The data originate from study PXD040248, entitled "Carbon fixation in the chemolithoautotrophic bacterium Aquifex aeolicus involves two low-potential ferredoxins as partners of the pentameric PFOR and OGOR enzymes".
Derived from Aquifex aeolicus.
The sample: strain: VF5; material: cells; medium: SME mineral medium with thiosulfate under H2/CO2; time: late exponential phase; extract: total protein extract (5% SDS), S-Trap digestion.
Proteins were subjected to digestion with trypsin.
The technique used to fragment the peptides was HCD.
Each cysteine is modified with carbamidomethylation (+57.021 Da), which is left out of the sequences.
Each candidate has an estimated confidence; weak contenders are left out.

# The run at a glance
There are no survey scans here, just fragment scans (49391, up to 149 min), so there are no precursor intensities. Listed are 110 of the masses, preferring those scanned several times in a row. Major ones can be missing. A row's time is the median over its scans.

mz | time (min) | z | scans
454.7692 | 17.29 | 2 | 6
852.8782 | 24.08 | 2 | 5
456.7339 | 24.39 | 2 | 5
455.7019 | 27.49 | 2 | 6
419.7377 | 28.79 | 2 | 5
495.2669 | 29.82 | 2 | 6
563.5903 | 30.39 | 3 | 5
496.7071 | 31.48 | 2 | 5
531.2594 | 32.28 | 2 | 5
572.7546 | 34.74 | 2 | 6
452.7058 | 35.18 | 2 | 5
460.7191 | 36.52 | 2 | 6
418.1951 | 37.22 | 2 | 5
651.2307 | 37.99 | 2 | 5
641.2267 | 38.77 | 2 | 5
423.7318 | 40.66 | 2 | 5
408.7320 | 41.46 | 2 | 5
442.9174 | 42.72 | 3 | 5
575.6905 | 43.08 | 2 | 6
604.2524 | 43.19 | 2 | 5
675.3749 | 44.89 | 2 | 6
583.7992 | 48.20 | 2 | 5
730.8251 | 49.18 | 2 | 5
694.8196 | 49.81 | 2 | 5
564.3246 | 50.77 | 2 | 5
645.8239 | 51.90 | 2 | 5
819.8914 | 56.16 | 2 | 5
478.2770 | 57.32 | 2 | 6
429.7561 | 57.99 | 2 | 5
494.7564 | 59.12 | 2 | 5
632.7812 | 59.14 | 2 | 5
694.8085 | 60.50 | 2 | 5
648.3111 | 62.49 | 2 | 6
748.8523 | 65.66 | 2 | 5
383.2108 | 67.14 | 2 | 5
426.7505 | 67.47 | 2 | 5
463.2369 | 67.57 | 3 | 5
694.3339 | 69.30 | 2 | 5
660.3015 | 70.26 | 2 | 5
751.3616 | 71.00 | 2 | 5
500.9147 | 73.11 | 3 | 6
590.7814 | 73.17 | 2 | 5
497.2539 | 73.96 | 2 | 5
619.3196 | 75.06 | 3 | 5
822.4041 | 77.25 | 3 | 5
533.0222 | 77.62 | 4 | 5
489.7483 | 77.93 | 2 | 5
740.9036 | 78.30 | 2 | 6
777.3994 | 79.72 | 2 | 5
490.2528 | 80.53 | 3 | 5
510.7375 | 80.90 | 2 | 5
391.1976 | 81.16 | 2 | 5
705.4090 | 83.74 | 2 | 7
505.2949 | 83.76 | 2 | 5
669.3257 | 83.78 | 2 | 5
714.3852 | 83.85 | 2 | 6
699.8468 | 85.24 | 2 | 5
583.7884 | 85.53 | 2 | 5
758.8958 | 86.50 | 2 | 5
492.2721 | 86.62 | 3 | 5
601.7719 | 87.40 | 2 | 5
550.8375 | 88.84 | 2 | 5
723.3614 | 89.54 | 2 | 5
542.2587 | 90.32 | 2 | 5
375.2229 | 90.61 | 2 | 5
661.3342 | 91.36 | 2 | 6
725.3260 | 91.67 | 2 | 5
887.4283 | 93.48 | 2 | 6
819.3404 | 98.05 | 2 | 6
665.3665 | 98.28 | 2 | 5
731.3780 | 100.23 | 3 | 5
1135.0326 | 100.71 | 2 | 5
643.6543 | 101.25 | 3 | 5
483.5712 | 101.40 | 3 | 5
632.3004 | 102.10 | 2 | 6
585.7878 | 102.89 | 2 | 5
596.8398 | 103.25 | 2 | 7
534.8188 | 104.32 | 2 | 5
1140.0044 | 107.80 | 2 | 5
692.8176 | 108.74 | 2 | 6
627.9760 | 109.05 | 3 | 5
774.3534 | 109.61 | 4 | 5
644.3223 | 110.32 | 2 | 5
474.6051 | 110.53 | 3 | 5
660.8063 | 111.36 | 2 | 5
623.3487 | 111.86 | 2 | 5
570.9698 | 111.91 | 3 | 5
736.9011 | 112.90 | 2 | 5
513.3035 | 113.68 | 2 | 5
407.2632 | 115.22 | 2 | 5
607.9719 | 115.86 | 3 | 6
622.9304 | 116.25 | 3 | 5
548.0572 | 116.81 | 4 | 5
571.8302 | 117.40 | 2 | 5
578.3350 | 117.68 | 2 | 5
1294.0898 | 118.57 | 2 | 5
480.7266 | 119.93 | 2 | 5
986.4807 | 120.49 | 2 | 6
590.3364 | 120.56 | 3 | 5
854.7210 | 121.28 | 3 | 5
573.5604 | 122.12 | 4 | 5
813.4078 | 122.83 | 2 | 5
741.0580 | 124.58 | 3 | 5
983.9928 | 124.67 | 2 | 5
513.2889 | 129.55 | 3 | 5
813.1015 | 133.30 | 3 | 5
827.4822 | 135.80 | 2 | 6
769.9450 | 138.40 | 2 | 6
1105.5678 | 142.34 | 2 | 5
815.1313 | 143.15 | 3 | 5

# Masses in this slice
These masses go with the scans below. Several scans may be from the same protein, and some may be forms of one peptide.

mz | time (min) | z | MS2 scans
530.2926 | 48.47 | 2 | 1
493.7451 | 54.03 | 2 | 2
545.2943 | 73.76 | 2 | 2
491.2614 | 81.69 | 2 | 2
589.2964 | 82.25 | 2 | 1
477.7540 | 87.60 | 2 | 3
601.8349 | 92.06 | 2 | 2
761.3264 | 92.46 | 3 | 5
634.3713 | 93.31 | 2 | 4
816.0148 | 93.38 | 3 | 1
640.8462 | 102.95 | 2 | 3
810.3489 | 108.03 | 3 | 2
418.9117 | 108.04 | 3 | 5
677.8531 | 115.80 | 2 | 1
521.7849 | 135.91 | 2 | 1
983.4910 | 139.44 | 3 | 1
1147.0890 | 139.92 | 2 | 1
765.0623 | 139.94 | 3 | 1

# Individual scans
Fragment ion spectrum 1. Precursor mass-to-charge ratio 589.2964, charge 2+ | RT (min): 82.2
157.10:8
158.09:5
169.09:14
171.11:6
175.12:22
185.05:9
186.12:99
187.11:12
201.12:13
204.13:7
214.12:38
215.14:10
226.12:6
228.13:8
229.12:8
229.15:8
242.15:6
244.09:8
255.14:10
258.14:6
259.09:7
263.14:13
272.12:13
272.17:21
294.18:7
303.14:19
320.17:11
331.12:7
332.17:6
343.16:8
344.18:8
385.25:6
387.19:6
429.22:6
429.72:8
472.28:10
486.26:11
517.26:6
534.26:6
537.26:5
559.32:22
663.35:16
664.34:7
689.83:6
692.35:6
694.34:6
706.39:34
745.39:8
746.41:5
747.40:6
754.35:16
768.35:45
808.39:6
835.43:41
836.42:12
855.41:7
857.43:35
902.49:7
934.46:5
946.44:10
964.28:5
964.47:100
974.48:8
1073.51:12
Ranked matches: {"NVEEFSSIPR": "99%"}
Source protein: M23ase beta-sheet core domain-containing protein (aq_1743, O67629)
Explained peaks:
  964.47 y8
  186.12 a2
  835.43 y7
  214.12 b2
  706.39 y6
  559.32 y5
  175.12 y1
  272.17 y2
  201.12 internal SI
  255.14 y2-17
  472.28 y4
  343.16 b3
  229.12 internal VE
  259.09 internal EE
  385.25 y3
  158.09 y1-17

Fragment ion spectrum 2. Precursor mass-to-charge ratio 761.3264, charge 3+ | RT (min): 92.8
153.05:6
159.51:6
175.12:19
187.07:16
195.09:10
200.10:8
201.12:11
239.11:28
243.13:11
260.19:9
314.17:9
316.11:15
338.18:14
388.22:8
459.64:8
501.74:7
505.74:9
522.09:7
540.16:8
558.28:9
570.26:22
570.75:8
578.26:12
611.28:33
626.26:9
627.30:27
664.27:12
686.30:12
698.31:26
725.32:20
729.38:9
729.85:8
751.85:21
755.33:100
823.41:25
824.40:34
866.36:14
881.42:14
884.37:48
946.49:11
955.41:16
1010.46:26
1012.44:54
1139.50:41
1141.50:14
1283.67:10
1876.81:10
Ranked matches: {"FPDHEVVGEEMGAEGSGSEYR": "99%"}
Source protein: Fructose-1,6-bisphosphatase/inositol-1-monophosphatase (suhB, O67791)
Explained peaks:
  755.33 y7
  1012.44 y10
  884.37 y8
  1139.50 b10
  824.40 b7
  611.28 y5
  1010.46 b9
  698.31 y6
  570.26 b10^2
  725.32 b6
  175.12 y1
  187.07 internal GE
  955.41 y9
  316.11 internal GEE
  881.42 b8
  866.36 y8-18
  338.18 y2
  664.27 b12^2
  578.26 internal PDHEV
  626.26 b5
  505.74 b9^2

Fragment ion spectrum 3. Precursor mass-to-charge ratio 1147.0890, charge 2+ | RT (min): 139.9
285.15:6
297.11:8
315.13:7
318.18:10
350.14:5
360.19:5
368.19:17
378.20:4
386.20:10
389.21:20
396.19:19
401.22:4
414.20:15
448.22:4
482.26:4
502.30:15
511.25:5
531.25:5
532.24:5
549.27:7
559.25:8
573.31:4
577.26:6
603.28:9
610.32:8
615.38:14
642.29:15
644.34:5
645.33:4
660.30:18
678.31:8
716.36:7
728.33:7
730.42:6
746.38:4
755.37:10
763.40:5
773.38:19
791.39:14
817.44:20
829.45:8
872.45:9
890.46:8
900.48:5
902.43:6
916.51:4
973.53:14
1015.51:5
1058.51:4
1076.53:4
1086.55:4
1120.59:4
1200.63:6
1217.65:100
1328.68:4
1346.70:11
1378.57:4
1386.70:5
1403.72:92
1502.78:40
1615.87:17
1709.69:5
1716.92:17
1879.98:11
Ranked matches: {"EAGGVYTLVGEPFGVSDIIAGNK": "99%"}
Source protein: Fructose-1,6-bisphosphatase/inositol-1-monophosphatase (suhB, O67791)
Explained peaks:
  1217.65 y12
  1403.72 y14
  1502.78 y15
  817.44 y8
  389.21 y4
  773.38 b8-18
  396.19 b5-18
  660.30 b7-18
  1615.87 y16
  1716.92 y17
  414.20 b5
  502.30 y5
  973.53 y10
  791.39 b8
  615.38 y6
  1879.98 y18
  1346.70 y13
  386.20 a5
  318.18 y3
  872.45 b9-18
  603.28 internal PFGVSD
  890.46 b9
  559.25 b6-18
  678.31 b7
  549.27 a6
  315.13 b4
  577.26 b6
  1200.63 y12-17
  1386.70 y14-17
  360.19 internal YTL-18
  916.51 y9
  1058.51 b11-18
  1120.59 y11
  1328.68 y13-18
  1076.53 b11
  401.22 internal PFGV
  378.20 internal YTL

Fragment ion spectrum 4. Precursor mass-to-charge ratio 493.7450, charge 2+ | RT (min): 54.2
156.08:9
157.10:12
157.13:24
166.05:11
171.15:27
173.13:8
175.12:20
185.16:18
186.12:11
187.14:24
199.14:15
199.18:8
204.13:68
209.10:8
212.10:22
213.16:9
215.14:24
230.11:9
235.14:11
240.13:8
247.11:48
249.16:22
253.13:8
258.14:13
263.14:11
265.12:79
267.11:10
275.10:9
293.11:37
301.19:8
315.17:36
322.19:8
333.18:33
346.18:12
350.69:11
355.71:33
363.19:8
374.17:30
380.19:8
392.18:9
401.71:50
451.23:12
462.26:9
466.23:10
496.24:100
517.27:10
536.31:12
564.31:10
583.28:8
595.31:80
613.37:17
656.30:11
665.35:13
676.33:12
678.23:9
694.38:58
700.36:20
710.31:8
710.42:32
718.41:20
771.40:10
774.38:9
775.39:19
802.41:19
Ranked matches: {"EYVVYEGK": "99%"}
Source protein: M23ase beta-sheet core domain-containing protein (aq_1743, O67629)
Explained peaks:
  496.24 y4
  595.31 y5
  265.12 a2
  204.13 y2
  694.38 y6
  293.11 b2
  315.17 y3-18
  333.18 y3
  374.17 b3-18
  171.15 internal VV-28
  199.14 internal VV
  263.14 internal YV
  186.12 y2-18
  235.14 internal YV-28
  392.18 b3
  275.10 b2-18

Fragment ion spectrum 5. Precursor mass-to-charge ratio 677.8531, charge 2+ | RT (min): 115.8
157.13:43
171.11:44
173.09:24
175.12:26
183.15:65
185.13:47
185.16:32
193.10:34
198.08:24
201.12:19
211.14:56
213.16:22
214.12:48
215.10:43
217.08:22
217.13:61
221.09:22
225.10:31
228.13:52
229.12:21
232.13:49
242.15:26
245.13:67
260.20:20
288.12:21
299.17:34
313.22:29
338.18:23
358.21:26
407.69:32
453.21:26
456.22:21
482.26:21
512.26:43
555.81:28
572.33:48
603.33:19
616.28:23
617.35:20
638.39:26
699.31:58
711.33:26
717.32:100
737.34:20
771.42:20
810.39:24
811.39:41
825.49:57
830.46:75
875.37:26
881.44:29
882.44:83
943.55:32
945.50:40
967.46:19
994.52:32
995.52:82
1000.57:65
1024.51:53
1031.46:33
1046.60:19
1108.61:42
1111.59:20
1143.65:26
Ranked matches: {"SHIDYTPPLVNV": "99%"}
Source protein: M23ase beta-sheet core domain-containing protein (aq_1743, O67629)
Explained peaks:
  717.32 b6
  699.31 b6-18
  1024.51 b9
  232.13 y2
  214.12 y2-18
  215.10 y2-17
  407.69 b7^2
  225.10 b2
  453.21 b4
  638.39 y6
  616.28 b5
  338.18 b3
  456.22 b8^2

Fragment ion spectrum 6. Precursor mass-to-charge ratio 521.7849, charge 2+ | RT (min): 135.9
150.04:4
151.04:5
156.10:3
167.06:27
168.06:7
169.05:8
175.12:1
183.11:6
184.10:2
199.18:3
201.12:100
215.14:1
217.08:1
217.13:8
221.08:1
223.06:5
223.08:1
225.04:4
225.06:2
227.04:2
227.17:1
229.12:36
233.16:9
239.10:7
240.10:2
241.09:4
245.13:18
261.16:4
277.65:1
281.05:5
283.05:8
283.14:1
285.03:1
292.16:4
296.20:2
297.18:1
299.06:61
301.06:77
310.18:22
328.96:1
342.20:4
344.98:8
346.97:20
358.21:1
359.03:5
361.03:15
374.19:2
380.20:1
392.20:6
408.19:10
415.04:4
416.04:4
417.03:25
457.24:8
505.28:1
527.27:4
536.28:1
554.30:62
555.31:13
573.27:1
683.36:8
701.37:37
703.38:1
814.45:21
Ranked matches: {"DLIFPFYK": "99%"}
Source protein: M23ase beta-sheet core domain-containing protein (aq_1743, O67629)
Explained peaks:
  201.12 a2
  554.30 y4
  701.37 y5
  229.12 b2
  310.18 y2
  814.45 y6
  245.13 internal FP
  408.19 internal PFY
  233.16 internal IF-28
  217.13 internal FP-28
  457.24 y3
  392.20 internal FPF
  261.16 internal IF
  342.20 b3
  292.16 y2-18
  199.18 internal LI-28
  358.21 internal IFP
  536.28 y4-18
  227.17 internal LI
  277.65 y4^2
  505.28 internal IFPF

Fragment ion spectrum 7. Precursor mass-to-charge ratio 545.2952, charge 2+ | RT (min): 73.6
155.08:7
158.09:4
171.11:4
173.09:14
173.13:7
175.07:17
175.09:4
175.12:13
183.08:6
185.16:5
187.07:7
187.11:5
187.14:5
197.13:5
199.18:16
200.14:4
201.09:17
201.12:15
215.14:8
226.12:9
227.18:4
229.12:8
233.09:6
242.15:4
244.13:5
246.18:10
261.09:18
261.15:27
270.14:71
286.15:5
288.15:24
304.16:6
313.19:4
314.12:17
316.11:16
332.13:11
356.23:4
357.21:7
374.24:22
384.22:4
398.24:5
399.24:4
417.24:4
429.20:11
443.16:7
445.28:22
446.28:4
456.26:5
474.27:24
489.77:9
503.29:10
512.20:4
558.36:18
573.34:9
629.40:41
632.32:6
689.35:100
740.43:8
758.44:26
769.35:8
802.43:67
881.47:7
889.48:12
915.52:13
Ranked matches: {"SSLLGEEINK": "99%"}
Source protein: M23ase beta-sheet core domain-containing protein (aq_1743, O67629)
Explained peaks:
  689.35 y6
  270.14 b3-18
  802.43 y7
  261.15 y2
  288.15 b3
  374.24 y3
  175.07 b2
  316.11 internal GEE
  199.18 internal LL-28
  201.12 internal SL
  915.52 y8
  503.29 y4
  187.07 internal GE
  173.13 internal SL-28
  357.21 y3-17
  632.32 y5
  244.13 y2-17
  171.11 internal LG
  227.18 internal LL
  356.23 y3-18

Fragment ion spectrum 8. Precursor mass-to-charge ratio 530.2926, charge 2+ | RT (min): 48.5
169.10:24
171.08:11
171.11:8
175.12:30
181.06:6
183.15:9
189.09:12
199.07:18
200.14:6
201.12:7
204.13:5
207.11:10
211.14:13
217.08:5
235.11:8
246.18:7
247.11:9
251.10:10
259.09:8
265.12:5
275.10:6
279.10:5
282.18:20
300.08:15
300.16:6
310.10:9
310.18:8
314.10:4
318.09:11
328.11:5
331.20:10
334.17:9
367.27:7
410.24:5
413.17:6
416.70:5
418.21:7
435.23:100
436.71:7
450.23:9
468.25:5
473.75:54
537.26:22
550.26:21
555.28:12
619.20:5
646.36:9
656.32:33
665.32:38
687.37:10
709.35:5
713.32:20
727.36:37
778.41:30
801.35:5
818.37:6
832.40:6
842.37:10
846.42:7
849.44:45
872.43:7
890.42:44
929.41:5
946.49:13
Ranked matches: {"LPAIQSSTSR": "99%"}
Source protein: M23ase beta-sheet core domain-containing protein (aq_1743, O67629)
Explained peaks:
  473.75 y9^2
  849.44 y8
  665.32 y6
  778.41 y7
  175.12 y1
  537.26 y5
  282.18 b3
  946.49 y9
  211.14 b2
  450.23 y4
  183.15 a2
  410.24 internal PAIQ

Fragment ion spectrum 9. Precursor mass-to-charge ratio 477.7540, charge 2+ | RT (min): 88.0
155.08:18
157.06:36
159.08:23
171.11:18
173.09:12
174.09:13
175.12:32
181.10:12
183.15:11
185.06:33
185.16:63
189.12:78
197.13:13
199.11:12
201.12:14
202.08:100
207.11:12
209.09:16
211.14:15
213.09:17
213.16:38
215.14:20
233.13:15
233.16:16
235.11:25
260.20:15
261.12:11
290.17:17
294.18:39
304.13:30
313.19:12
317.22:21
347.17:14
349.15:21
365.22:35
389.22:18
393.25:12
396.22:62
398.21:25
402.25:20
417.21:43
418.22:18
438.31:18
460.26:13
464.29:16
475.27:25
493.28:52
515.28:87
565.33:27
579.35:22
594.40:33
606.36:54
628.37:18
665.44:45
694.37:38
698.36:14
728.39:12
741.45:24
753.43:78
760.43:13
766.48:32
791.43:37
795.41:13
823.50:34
Ranked matches: {"SNFIQAFK": "99%"}
Source protein: M23ase beta-sheet core domain-containing protein (aq_1743, O67629)
Explained peaks:
  202.08 b2
  753.43 y6
  606.36 y5
  493.28 y4
  294.18 y2
  365.22 y3
  185.06 b2-17
  475.27 y4-18
  349.15 b3
  389.22 internal FIQ
  347.17 internal QAF
  174.09 a2
  460.26 internal FIQA
  313.19 internal IQA

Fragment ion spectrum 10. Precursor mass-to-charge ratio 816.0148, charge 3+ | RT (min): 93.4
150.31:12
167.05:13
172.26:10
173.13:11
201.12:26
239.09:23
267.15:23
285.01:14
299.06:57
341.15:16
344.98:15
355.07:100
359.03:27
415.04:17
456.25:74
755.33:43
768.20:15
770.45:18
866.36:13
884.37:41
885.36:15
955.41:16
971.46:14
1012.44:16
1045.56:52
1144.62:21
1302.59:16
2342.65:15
Ranked matches: {"FFPDHEVVGEEM(+15.99)GAEGSGSEYR with an M+1 precursor": "60%"}
Source protein: Fructose-1,6-bisphosphatase/inositol-1-monophosphatase (suhB, O67791), if the peptide is right
Explained peaks:
  755.33 y7
  884.37 y8
  267.15 a2
  955.41 y9
  1012.44 y10
  341.15 y6-17^2
  971.46 b8
  866.36 y8-18

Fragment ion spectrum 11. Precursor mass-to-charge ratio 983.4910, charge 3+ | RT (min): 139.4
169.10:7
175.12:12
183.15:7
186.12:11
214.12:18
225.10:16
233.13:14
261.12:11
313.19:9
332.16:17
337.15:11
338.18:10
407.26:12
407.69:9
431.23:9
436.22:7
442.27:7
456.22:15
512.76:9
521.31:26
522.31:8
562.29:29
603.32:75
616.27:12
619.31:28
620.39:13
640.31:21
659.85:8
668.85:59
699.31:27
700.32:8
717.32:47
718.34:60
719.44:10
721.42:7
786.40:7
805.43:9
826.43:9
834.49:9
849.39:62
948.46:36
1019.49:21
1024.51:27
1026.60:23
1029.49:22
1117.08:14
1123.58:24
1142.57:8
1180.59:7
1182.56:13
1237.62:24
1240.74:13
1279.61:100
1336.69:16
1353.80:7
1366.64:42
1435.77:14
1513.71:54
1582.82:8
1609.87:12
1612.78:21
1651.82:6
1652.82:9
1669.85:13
Against scan 5, the neutral mass is about 1593.76 Da heavier. Shared peaks include that scan's b2, b3, b5, b6, b7^2, b8^2 and b9.
Ranked matches: {"SHIDYTPPLVNVVFSPYAVMN(+0.98)GGSGAVR": "99%"}
Source protein: M23ase beta-sheet core domain-containing protein (aq_1743, O67629)
Explained peaks:
  1279.61 y13
  603.32 y7
  849.39 y9
  718.34 y8
  668.85 b12^2
  1513.71 y15
  717.32 b6
  1366.64 y14
  948.46 y10
  562.29 b10^2
  619.31 b11^2
  1024.51 b9
  699.31 b6-18
  521.31 internal PPLVN
  1123.58 b10
  1237.62 b11
  640.31 y13^2
  1612.78 y16
  1019.49 y11
  214.12 internal VN
  332.16 internal FSP
  1336.69 b12
  225.10 b2
  456.22 b8^2
  233.13 internal PY-28
  1435.77 b13
  1669.85 b15
  1182.56 y12
  616.27 b5
  175.12 y1
  407.26 internal PPLV
  186.12 internal VN-28
  261.12 internal PY
  338.18 b3
  431.23 internal VFSP
  826.43 b15-18^2
  313.19 internal VNV
  512.76 b9^2
  407.69 b7^2
  1652.82 b15-17
  659.85 b12-18^2
  1582.82 b14

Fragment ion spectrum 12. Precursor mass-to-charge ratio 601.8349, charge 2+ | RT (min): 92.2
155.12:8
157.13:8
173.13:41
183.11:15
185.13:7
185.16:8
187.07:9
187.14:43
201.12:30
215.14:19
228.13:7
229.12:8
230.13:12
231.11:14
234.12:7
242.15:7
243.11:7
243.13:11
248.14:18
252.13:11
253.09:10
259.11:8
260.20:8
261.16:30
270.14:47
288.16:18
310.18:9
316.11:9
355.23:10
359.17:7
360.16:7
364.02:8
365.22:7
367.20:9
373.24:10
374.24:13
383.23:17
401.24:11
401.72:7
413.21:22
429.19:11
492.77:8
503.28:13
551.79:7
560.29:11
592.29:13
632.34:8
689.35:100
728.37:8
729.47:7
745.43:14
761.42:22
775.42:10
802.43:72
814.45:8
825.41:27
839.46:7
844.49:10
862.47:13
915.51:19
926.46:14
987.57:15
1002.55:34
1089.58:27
Against scan 7, the neutral mass is about 113.08 Da heavier. Shared peaks include that scan's y2, y3, y4, y6, y7 and y8. Moved by the same mass: scan 7's b2 to 288.16 (b3 here), b3 to 401.24 (b4 here).
Ranked matches: {"LSSLLGEEINK": "99%"}
Source protein: M23ase beta-sheet core domain-containing protein (aq_1743, O67629)
Explained peaks:
  689.35 y6
  802.43 y7
  270.14 b3-18
  173.13 a2
  1002.55 y9
  201.12 b2
  261.16 y2
  1089.58 y10
  915.51 y8
  215.14 internal EI-28
  288.16 b3
  383.23 b4-18
  183.11 b2-18
  503.28 y4
  374.24 y3
  401.24 b4
  429.19 internal LGEE
  243.13 internal EI
  373.24 a4
  187.07 internal GE
  316.11 internal GEE
  492.77 y9-18^2
  228.13 internal IN
  401.72 y7^2

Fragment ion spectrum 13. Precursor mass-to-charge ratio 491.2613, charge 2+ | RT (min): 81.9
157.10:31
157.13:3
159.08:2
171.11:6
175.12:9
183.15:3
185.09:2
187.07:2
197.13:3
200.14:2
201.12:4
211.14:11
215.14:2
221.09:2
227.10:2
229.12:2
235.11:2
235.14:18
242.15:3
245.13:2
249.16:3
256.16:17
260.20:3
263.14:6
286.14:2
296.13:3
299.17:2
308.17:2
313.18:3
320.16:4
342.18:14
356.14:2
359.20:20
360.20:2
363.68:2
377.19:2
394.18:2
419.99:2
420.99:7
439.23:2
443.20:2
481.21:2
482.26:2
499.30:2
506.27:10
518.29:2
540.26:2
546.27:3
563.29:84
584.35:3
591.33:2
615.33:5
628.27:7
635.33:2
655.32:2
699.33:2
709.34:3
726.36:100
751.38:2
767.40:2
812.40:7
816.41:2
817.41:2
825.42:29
Ranked matches: {"GVVYGFPSR": "99%"}
Source protein: Fructose-1,6-bisphosphatase/inositol-1-monophosphatase (suhB, O67791)
Explained peaks:
  726.36 y6
  563.29 y5
  157.10 b2
  825.42 y7
  359.20 y3
  235.14 internal VY-28
  256.16 b3
  342.18 y3-17
  506.27 y4
  175.12 y1
  263.14 internal VY
  320.16 internal VYG
  546.27 y5-17
  363.68 y6^2
  185.09 internal PS
  221.09 internal YG
  245.13 y2-17

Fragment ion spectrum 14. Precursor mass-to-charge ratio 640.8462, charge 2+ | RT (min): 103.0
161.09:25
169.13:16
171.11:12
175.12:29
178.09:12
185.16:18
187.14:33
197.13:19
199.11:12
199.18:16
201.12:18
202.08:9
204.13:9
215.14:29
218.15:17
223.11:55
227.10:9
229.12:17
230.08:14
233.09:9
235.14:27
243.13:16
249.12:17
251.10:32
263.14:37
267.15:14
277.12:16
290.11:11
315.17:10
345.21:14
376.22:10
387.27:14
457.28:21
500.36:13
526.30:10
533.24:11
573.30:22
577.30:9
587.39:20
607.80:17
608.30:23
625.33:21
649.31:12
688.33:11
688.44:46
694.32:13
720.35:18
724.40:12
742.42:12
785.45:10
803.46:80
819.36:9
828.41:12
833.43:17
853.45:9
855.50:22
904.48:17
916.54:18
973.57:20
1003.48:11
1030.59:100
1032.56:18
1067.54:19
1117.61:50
Ranked matches: unidentified

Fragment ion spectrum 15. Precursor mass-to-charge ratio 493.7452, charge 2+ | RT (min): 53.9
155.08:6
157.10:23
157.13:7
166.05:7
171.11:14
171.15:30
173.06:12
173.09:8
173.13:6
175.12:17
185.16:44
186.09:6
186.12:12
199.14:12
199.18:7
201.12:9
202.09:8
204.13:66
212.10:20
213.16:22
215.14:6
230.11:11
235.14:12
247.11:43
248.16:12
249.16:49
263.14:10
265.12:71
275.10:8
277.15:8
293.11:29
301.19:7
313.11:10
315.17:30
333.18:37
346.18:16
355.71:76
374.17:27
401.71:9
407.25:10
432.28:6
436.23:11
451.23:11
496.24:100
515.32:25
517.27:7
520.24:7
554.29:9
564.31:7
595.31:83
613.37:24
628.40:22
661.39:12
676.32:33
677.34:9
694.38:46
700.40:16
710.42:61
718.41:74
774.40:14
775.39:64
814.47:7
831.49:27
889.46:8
Same precursor as scan 4 and at about the same time. Shared peaks include that scan's b2, y2, y3, y4, y5 and y6.
Ranked matches: {"EYVVYEGK": "99%"}
Source protein: M23ase beta-sheet core domain-containing protein (aq_1743, O67629)
Explained peaks:
  496.24 y4
  595.31 y5
  265.12 a2
  204.13 y2
  694.38 y6
  333.18 y3
  315.17 y3-18
  293.11 b2
  374.17 b3-18
  186.12 y2-18
  275.10 b2-18

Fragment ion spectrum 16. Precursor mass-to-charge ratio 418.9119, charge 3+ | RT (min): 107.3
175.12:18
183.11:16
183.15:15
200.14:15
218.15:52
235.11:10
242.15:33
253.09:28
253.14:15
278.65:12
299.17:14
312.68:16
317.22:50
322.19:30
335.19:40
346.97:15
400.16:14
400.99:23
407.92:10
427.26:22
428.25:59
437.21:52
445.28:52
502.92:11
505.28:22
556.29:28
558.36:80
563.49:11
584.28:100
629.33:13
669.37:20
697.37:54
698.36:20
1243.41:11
Ranked matches: {"ALHDFILQVAK": "99%"}
Source protein: Fructose-1,6-bisphosphatase/inositol-1-monophosphatase (suhB, O67791)
Explained peaks:
  584.28 b5
  558.36 y5
  428.25 y4-17
  697.37 b6
  445.28 y4
  218.15 y2
  437.21 b4
  317.22 y3
  242.15 internal LQ
  322.19 b3
  253.09 internal HD
  556.29 a5
  427.26 y4-18
  669.37 a6
  200.14 y2-18
  299.17 internal QVA

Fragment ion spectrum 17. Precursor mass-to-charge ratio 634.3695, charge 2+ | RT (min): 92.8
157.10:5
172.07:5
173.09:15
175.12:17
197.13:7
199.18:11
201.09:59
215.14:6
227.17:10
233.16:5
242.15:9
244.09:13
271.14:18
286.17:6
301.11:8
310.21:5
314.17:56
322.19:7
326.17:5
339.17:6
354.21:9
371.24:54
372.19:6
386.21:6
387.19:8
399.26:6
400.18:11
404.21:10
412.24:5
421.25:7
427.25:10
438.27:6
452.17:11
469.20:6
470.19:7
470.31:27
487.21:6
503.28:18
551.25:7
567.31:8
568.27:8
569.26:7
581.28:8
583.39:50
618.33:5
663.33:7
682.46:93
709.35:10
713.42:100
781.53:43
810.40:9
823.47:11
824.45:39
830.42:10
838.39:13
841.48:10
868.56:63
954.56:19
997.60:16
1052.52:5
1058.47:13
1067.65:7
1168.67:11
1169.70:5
Ranked matches: {"VGNESVVLVPVR": "99%"}
Source protein: M23ase beta-sheet core domain-containing protein (aq_1743, O67629)
Explained peaks:
  682.46 y6
  868.56 y8
  371.24 y3
  583.39 y5
  781.53 y7
  470.31 y4
  271.14 b3
  175.12 y1
  997.60 y9
  244.09 internal NE
  1168.67 y11
  400.18 b4
  354.21 y3-17
  568.27 b6-18
  301.11 internal GNE
  569.26 b6-17
  197.13 internal VP
  399.26 internal SVVL
  469.20 b5-18
  286.17 internal SVV
  487.21 b5
  172.07 internal GN
  157.10 b2
  310.21 internal LVP

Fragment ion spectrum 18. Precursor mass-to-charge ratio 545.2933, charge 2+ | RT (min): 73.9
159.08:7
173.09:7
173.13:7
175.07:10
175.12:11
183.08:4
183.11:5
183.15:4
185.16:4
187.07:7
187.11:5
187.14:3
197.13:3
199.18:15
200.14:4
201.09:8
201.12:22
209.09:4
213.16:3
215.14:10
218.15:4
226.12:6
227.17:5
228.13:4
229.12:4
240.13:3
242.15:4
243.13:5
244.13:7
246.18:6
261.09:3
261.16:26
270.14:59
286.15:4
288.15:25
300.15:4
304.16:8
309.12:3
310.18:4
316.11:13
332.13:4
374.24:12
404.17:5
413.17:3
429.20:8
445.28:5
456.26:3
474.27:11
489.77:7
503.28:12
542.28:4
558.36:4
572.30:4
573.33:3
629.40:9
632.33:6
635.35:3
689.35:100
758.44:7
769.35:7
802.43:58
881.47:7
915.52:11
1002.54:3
Same precursor as scan 7 and at about the same time. The peaks in common include that scan's b3, y2, y3, y4, y5, y6, y7 and y8.
Ranked matches: {"SSLLGEEINK": "99%"}
Source protein: M23ase beta-sheet core domain-containing protein (aq_1743, O67629)
Explained peaks:
  689.35 y6
  270.14 b3-18
  802.43 y7
  261.16 y2
  288.15 b3
  201.12 internal SL
  199.18 internal LL-28
  316.11 internal GEE
  503.28 y4
  374.24 y3
  915.52 y8
  215.14 internal EI-28
  175.07 b2
  429.20 internal LGEE
  173.13 internal SL-28
  187.07 internal GE
  159.08 internal GE-28
  244.13 y2-17
  632.33 y5
  227.17 internal LL
  243.13 internal EI
  183.11 internal SL-18
  300.15 internal LGE
  228.13 internal IN
  200.14 internal IN-28
  1002.54 y9

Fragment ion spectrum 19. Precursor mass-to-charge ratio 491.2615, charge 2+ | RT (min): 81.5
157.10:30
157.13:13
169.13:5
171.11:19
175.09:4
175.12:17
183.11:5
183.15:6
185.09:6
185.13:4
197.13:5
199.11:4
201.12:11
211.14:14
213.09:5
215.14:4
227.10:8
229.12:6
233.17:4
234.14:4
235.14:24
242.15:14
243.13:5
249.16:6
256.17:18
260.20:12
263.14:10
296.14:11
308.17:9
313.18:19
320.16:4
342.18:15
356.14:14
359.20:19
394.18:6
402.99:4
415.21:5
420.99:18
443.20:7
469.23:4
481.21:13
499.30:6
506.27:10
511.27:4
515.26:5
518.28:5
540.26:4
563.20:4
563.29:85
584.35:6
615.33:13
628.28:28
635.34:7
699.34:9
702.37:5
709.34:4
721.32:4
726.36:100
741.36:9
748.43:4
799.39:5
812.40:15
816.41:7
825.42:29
The same precursor as scan 13 and at about the same time. Recurring here: scan 13's b2, b3, y1, y3, y4, y5, y6 and y7.
Ranked matches: {"GVVYGFPSR": "99%"}
Source protein: Fructose-1,6-bisphosphatase/inositol-1-monophosphatase (suhB, O67791)
Explained peaks:
  726.36 y6
  563.29 y5
  157.10 b2
  825.42 y7
  235.14 internal VY-28
  359.20 y3
  256.17 b3
  175.12 y1
  342.18 y3-17
  506.27 y4
  263.14 internal VY
  185.09 internal PS
  320.16 internal VYG
  709.34 y6-17

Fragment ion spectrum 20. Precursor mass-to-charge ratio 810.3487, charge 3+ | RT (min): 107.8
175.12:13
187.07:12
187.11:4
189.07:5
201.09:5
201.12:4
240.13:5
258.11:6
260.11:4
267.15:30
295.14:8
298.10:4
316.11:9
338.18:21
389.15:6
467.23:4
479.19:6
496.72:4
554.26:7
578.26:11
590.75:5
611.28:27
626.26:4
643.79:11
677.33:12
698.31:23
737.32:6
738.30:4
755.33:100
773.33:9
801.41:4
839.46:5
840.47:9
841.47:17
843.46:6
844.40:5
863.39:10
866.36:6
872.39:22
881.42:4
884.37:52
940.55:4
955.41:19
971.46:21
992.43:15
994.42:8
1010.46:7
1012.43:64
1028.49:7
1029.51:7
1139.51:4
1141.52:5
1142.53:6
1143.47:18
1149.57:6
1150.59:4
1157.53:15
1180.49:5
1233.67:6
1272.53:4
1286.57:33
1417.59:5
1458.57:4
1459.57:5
Relative to scan 2, this peptide measures about 147.07 Da heavier. The peaks in common include scan 2's y1, y2, y5, y6, y7, y8, y9 and y10. Moved by the same mass: that scan's b5 to 773.33 (b6 here), b6 to 872.39 (b7 here), b7 to 971.46 (b8 here), b8 to 1028.49 (b9 here), b9 to 1157.53 (b10 here).
Ranked matches: {"FFPDHEVVGEEMGAEGSGSEYR": "99%"}
Source protein: Fructose-1,6-bisphosphatase/inositol-1-monophosphatase (suhB, O67791)
Explained peaks:
  755.33 y7
  1012.43 y10
  884.37 y8
  1286.57 b11
  267.15 a2
  611.28 y5
  698.31 y6
  872.39 b7
  338.18 y2
  971.46 b8
  955.41 y9
  1143.47 y11
  1157.53 b10
  175.12 y1
  677.33 internal PDHEVV
  187.07 internal GE
  643.79 b11^2
  578.26 internal PDHEV
  316.11 internal GEE
  773.33 b6
  994.42 y10-18
  295.14 b2
  554.26 y4
  1028.49 b9
  258.11 internal GAE
  866.36 b16^2
  479.19 internal PDHE
  737.32 y7-18
  1417.59 b12
  844.40 a7
  201.09 internal AE
  1459.57 y14 13C
  189.07 internal MG
  1458.57 y14
  298.10 internal GEE-18
  1139.51 b10-18
  260.11 internal MGA
  738.30 y7-17

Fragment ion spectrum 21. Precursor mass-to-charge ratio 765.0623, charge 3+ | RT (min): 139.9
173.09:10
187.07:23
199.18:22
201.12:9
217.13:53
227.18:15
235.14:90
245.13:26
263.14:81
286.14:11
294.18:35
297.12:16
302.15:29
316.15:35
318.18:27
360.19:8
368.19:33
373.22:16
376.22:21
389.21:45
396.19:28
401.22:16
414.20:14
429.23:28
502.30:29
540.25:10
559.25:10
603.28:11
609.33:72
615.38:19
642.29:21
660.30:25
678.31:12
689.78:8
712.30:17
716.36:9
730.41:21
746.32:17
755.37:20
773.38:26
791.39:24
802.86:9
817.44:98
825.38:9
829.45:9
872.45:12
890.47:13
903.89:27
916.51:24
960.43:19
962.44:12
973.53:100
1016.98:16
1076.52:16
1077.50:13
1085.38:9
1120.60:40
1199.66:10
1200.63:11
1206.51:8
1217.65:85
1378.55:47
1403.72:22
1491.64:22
Same neutral mass as scan 3, at another charge and at about the same time. Recurring here: scan 3's y5, y6, y8, y9, y10, y11, y12 and y14.
Ranked matches: {"EAGGVYTLVGEPFGVSDIIAGNK": "99%"}
Source protein: Fructose-1,6-bisphosphatase/inositol-1-monophosphatase (suhB, O67791)
Explained peaks:
  973.53 y10
  817.44 y8
  235.14 internal VY-28
  1217.65 y12
  263.14 internal VY
  609.33 y12^2
  217.13 internal PF-28
  389.21 y4
  1120.60 y11
  316.15 internal SDI
  302.15 internal PFG
  502.30 y5
  396.19 b5-18
  429.23 internal SDII
  318.18 y3
  773.38 b8-18
  245.13 internal PF
  660.30 b7-18
  916.51 y9
  791.39 b8
  187.07 internal GE
  199.18 internal II-28
  1403.72 y14
  730.41 y7
  615.38 y6
  297.12 b4-18
  401.22 internal PFGV
  1076.52 b11
  227.18 internal II
  414.20 b5
  890.47 b9
  872.45 b9-18
  678.31 b7
  603.28 internal PFGVSD
  286.14 internal VGE
  1200.63 y12-17
  173.09 a2
  559.25 b6-18

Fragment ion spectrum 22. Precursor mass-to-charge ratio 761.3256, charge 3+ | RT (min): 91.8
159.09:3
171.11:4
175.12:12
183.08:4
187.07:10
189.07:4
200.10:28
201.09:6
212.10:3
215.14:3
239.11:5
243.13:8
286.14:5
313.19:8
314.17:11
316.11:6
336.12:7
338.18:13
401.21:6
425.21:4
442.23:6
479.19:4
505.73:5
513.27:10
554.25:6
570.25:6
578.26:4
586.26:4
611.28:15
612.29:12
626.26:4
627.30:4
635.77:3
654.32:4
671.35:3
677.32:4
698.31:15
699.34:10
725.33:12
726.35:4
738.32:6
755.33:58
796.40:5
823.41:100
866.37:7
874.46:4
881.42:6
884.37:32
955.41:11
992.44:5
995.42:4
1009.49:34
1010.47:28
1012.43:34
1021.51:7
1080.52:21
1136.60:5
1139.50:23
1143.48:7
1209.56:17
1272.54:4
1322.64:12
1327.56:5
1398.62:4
The same precursor as scan 2. Recurring here: scan 2's y1, y2, y5, y6, y7, y8, y9 and y10.
Ranked matches: {"FPDHEVVGEEMGAEGSGSEYR": "99%"}
Source protein: Fructose-1,6-bisphosphatase/inositol-1-monophosphatase (suhB, O67791)
Explained peaks:
  755.33 y7
  1012.43 y10
  884.37 y8
  1139.50 b10
  611.28 y5
  698.31 y6
  338.18 y2
  725.33 b6
  175.12 y1
  955.41 y9
  187.07 internal GE
  1143.48 y11
  866.37 y8-18
  554.25 y4
  881.42 b8
  316.11 internal GEE
  570.25 b10^2
  201.09 internal AE
  286.14 internal VGE
  505.73 b9^2
  1327.56 b12
  992.44 b9-18
  183.08 internal AE-18
  578.26 internal PDHEV
  626.26 b5
  995.42 y10-17
  677.32 internal PDHEVV
  189.07 internal MG
  479.19 internal PDHE
  635.77 b11^2

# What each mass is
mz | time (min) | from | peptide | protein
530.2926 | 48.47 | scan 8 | LPAIQSSTSR | M23ase beta-sheet core domain-containing protein (O67629)
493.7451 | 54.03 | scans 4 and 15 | EYVVYEGK | M23ase beta-sheet core domain-containing protein (O67629)
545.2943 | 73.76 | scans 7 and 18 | SSLLGEEINK | M23ase beta-sheet core domain-containing protein (O67629)
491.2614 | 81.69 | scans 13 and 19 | GVVYGFPSR | suhB
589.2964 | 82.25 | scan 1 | NVEEFSSIPR | M23ase beta-sheet core domain-containing protein (O67629)
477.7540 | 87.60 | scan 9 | SNFIQAFK | M23ase beta-sheet core domain-containing protein (O67629)
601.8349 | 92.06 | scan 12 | LSSLLGEEINK | M23ase beta-sheet core domain-containing protein (O67629)
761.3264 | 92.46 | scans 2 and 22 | FPDHEVVGEEMGAEGSGSEYR | suhB
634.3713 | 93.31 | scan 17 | VGNESVVLVPVR | M23ase beta-sheet core domain-containing protein (O67629)
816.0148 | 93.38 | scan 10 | FFPDHEVVGEEM(+15.99)GAEGSGSEYR with an M+1 precursor (uncertain) | suhB, if the peptide is right
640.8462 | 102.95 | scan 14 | unknown | -
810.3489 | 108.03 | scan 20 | FFPDHEVVGEEMGAEGSGSEYR | suhB
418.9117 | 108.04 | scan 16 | ALHDFILQVAK | suhB
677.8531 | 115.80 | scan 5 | SHIDYTPPLVNV | M23ase beta-sheet core domain-containing protein (O67629)
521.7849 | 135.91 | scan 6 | DLIFPFYK | M23ase beta-sheet core domain-containing protein (O67629)
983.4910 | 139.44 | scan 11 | SHIDYTPPLVNVVFSPYAVMN(+0.98)GGSGAVR | M23ase beta-sheet core domain-containing protein (O67629)
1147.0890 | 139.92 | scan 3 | EAGGVYTLVGEPFGVSDIIAGNK | suhB
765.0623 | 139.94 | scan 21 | EAGGVYTLVGEPFGVSDIIAGNK | suhB

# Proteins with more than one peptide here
- Scans 1, 4, 5, 6, 7, 8, 9, 11, 12, 15, 17 and 18: 10 peptides of M23ase beta-sheet core domain-containing protein (aq_1743, O67629). These scans cover residues 32-41, 68-75, 116-143, 158-165, 195-206, 230-248 and 416-425 of its 425 residues.
- Scans 2, 3, 13, 16, 19, 20, 21 and 22: 5 peptides of Fructose-1,6-bisphosphatase/inositol-1-monophosphatase (suhB, O67791). These scans cover residues 61-82, 154-162 and 224-257 of its 264 residues. Scan 10 may belong here too.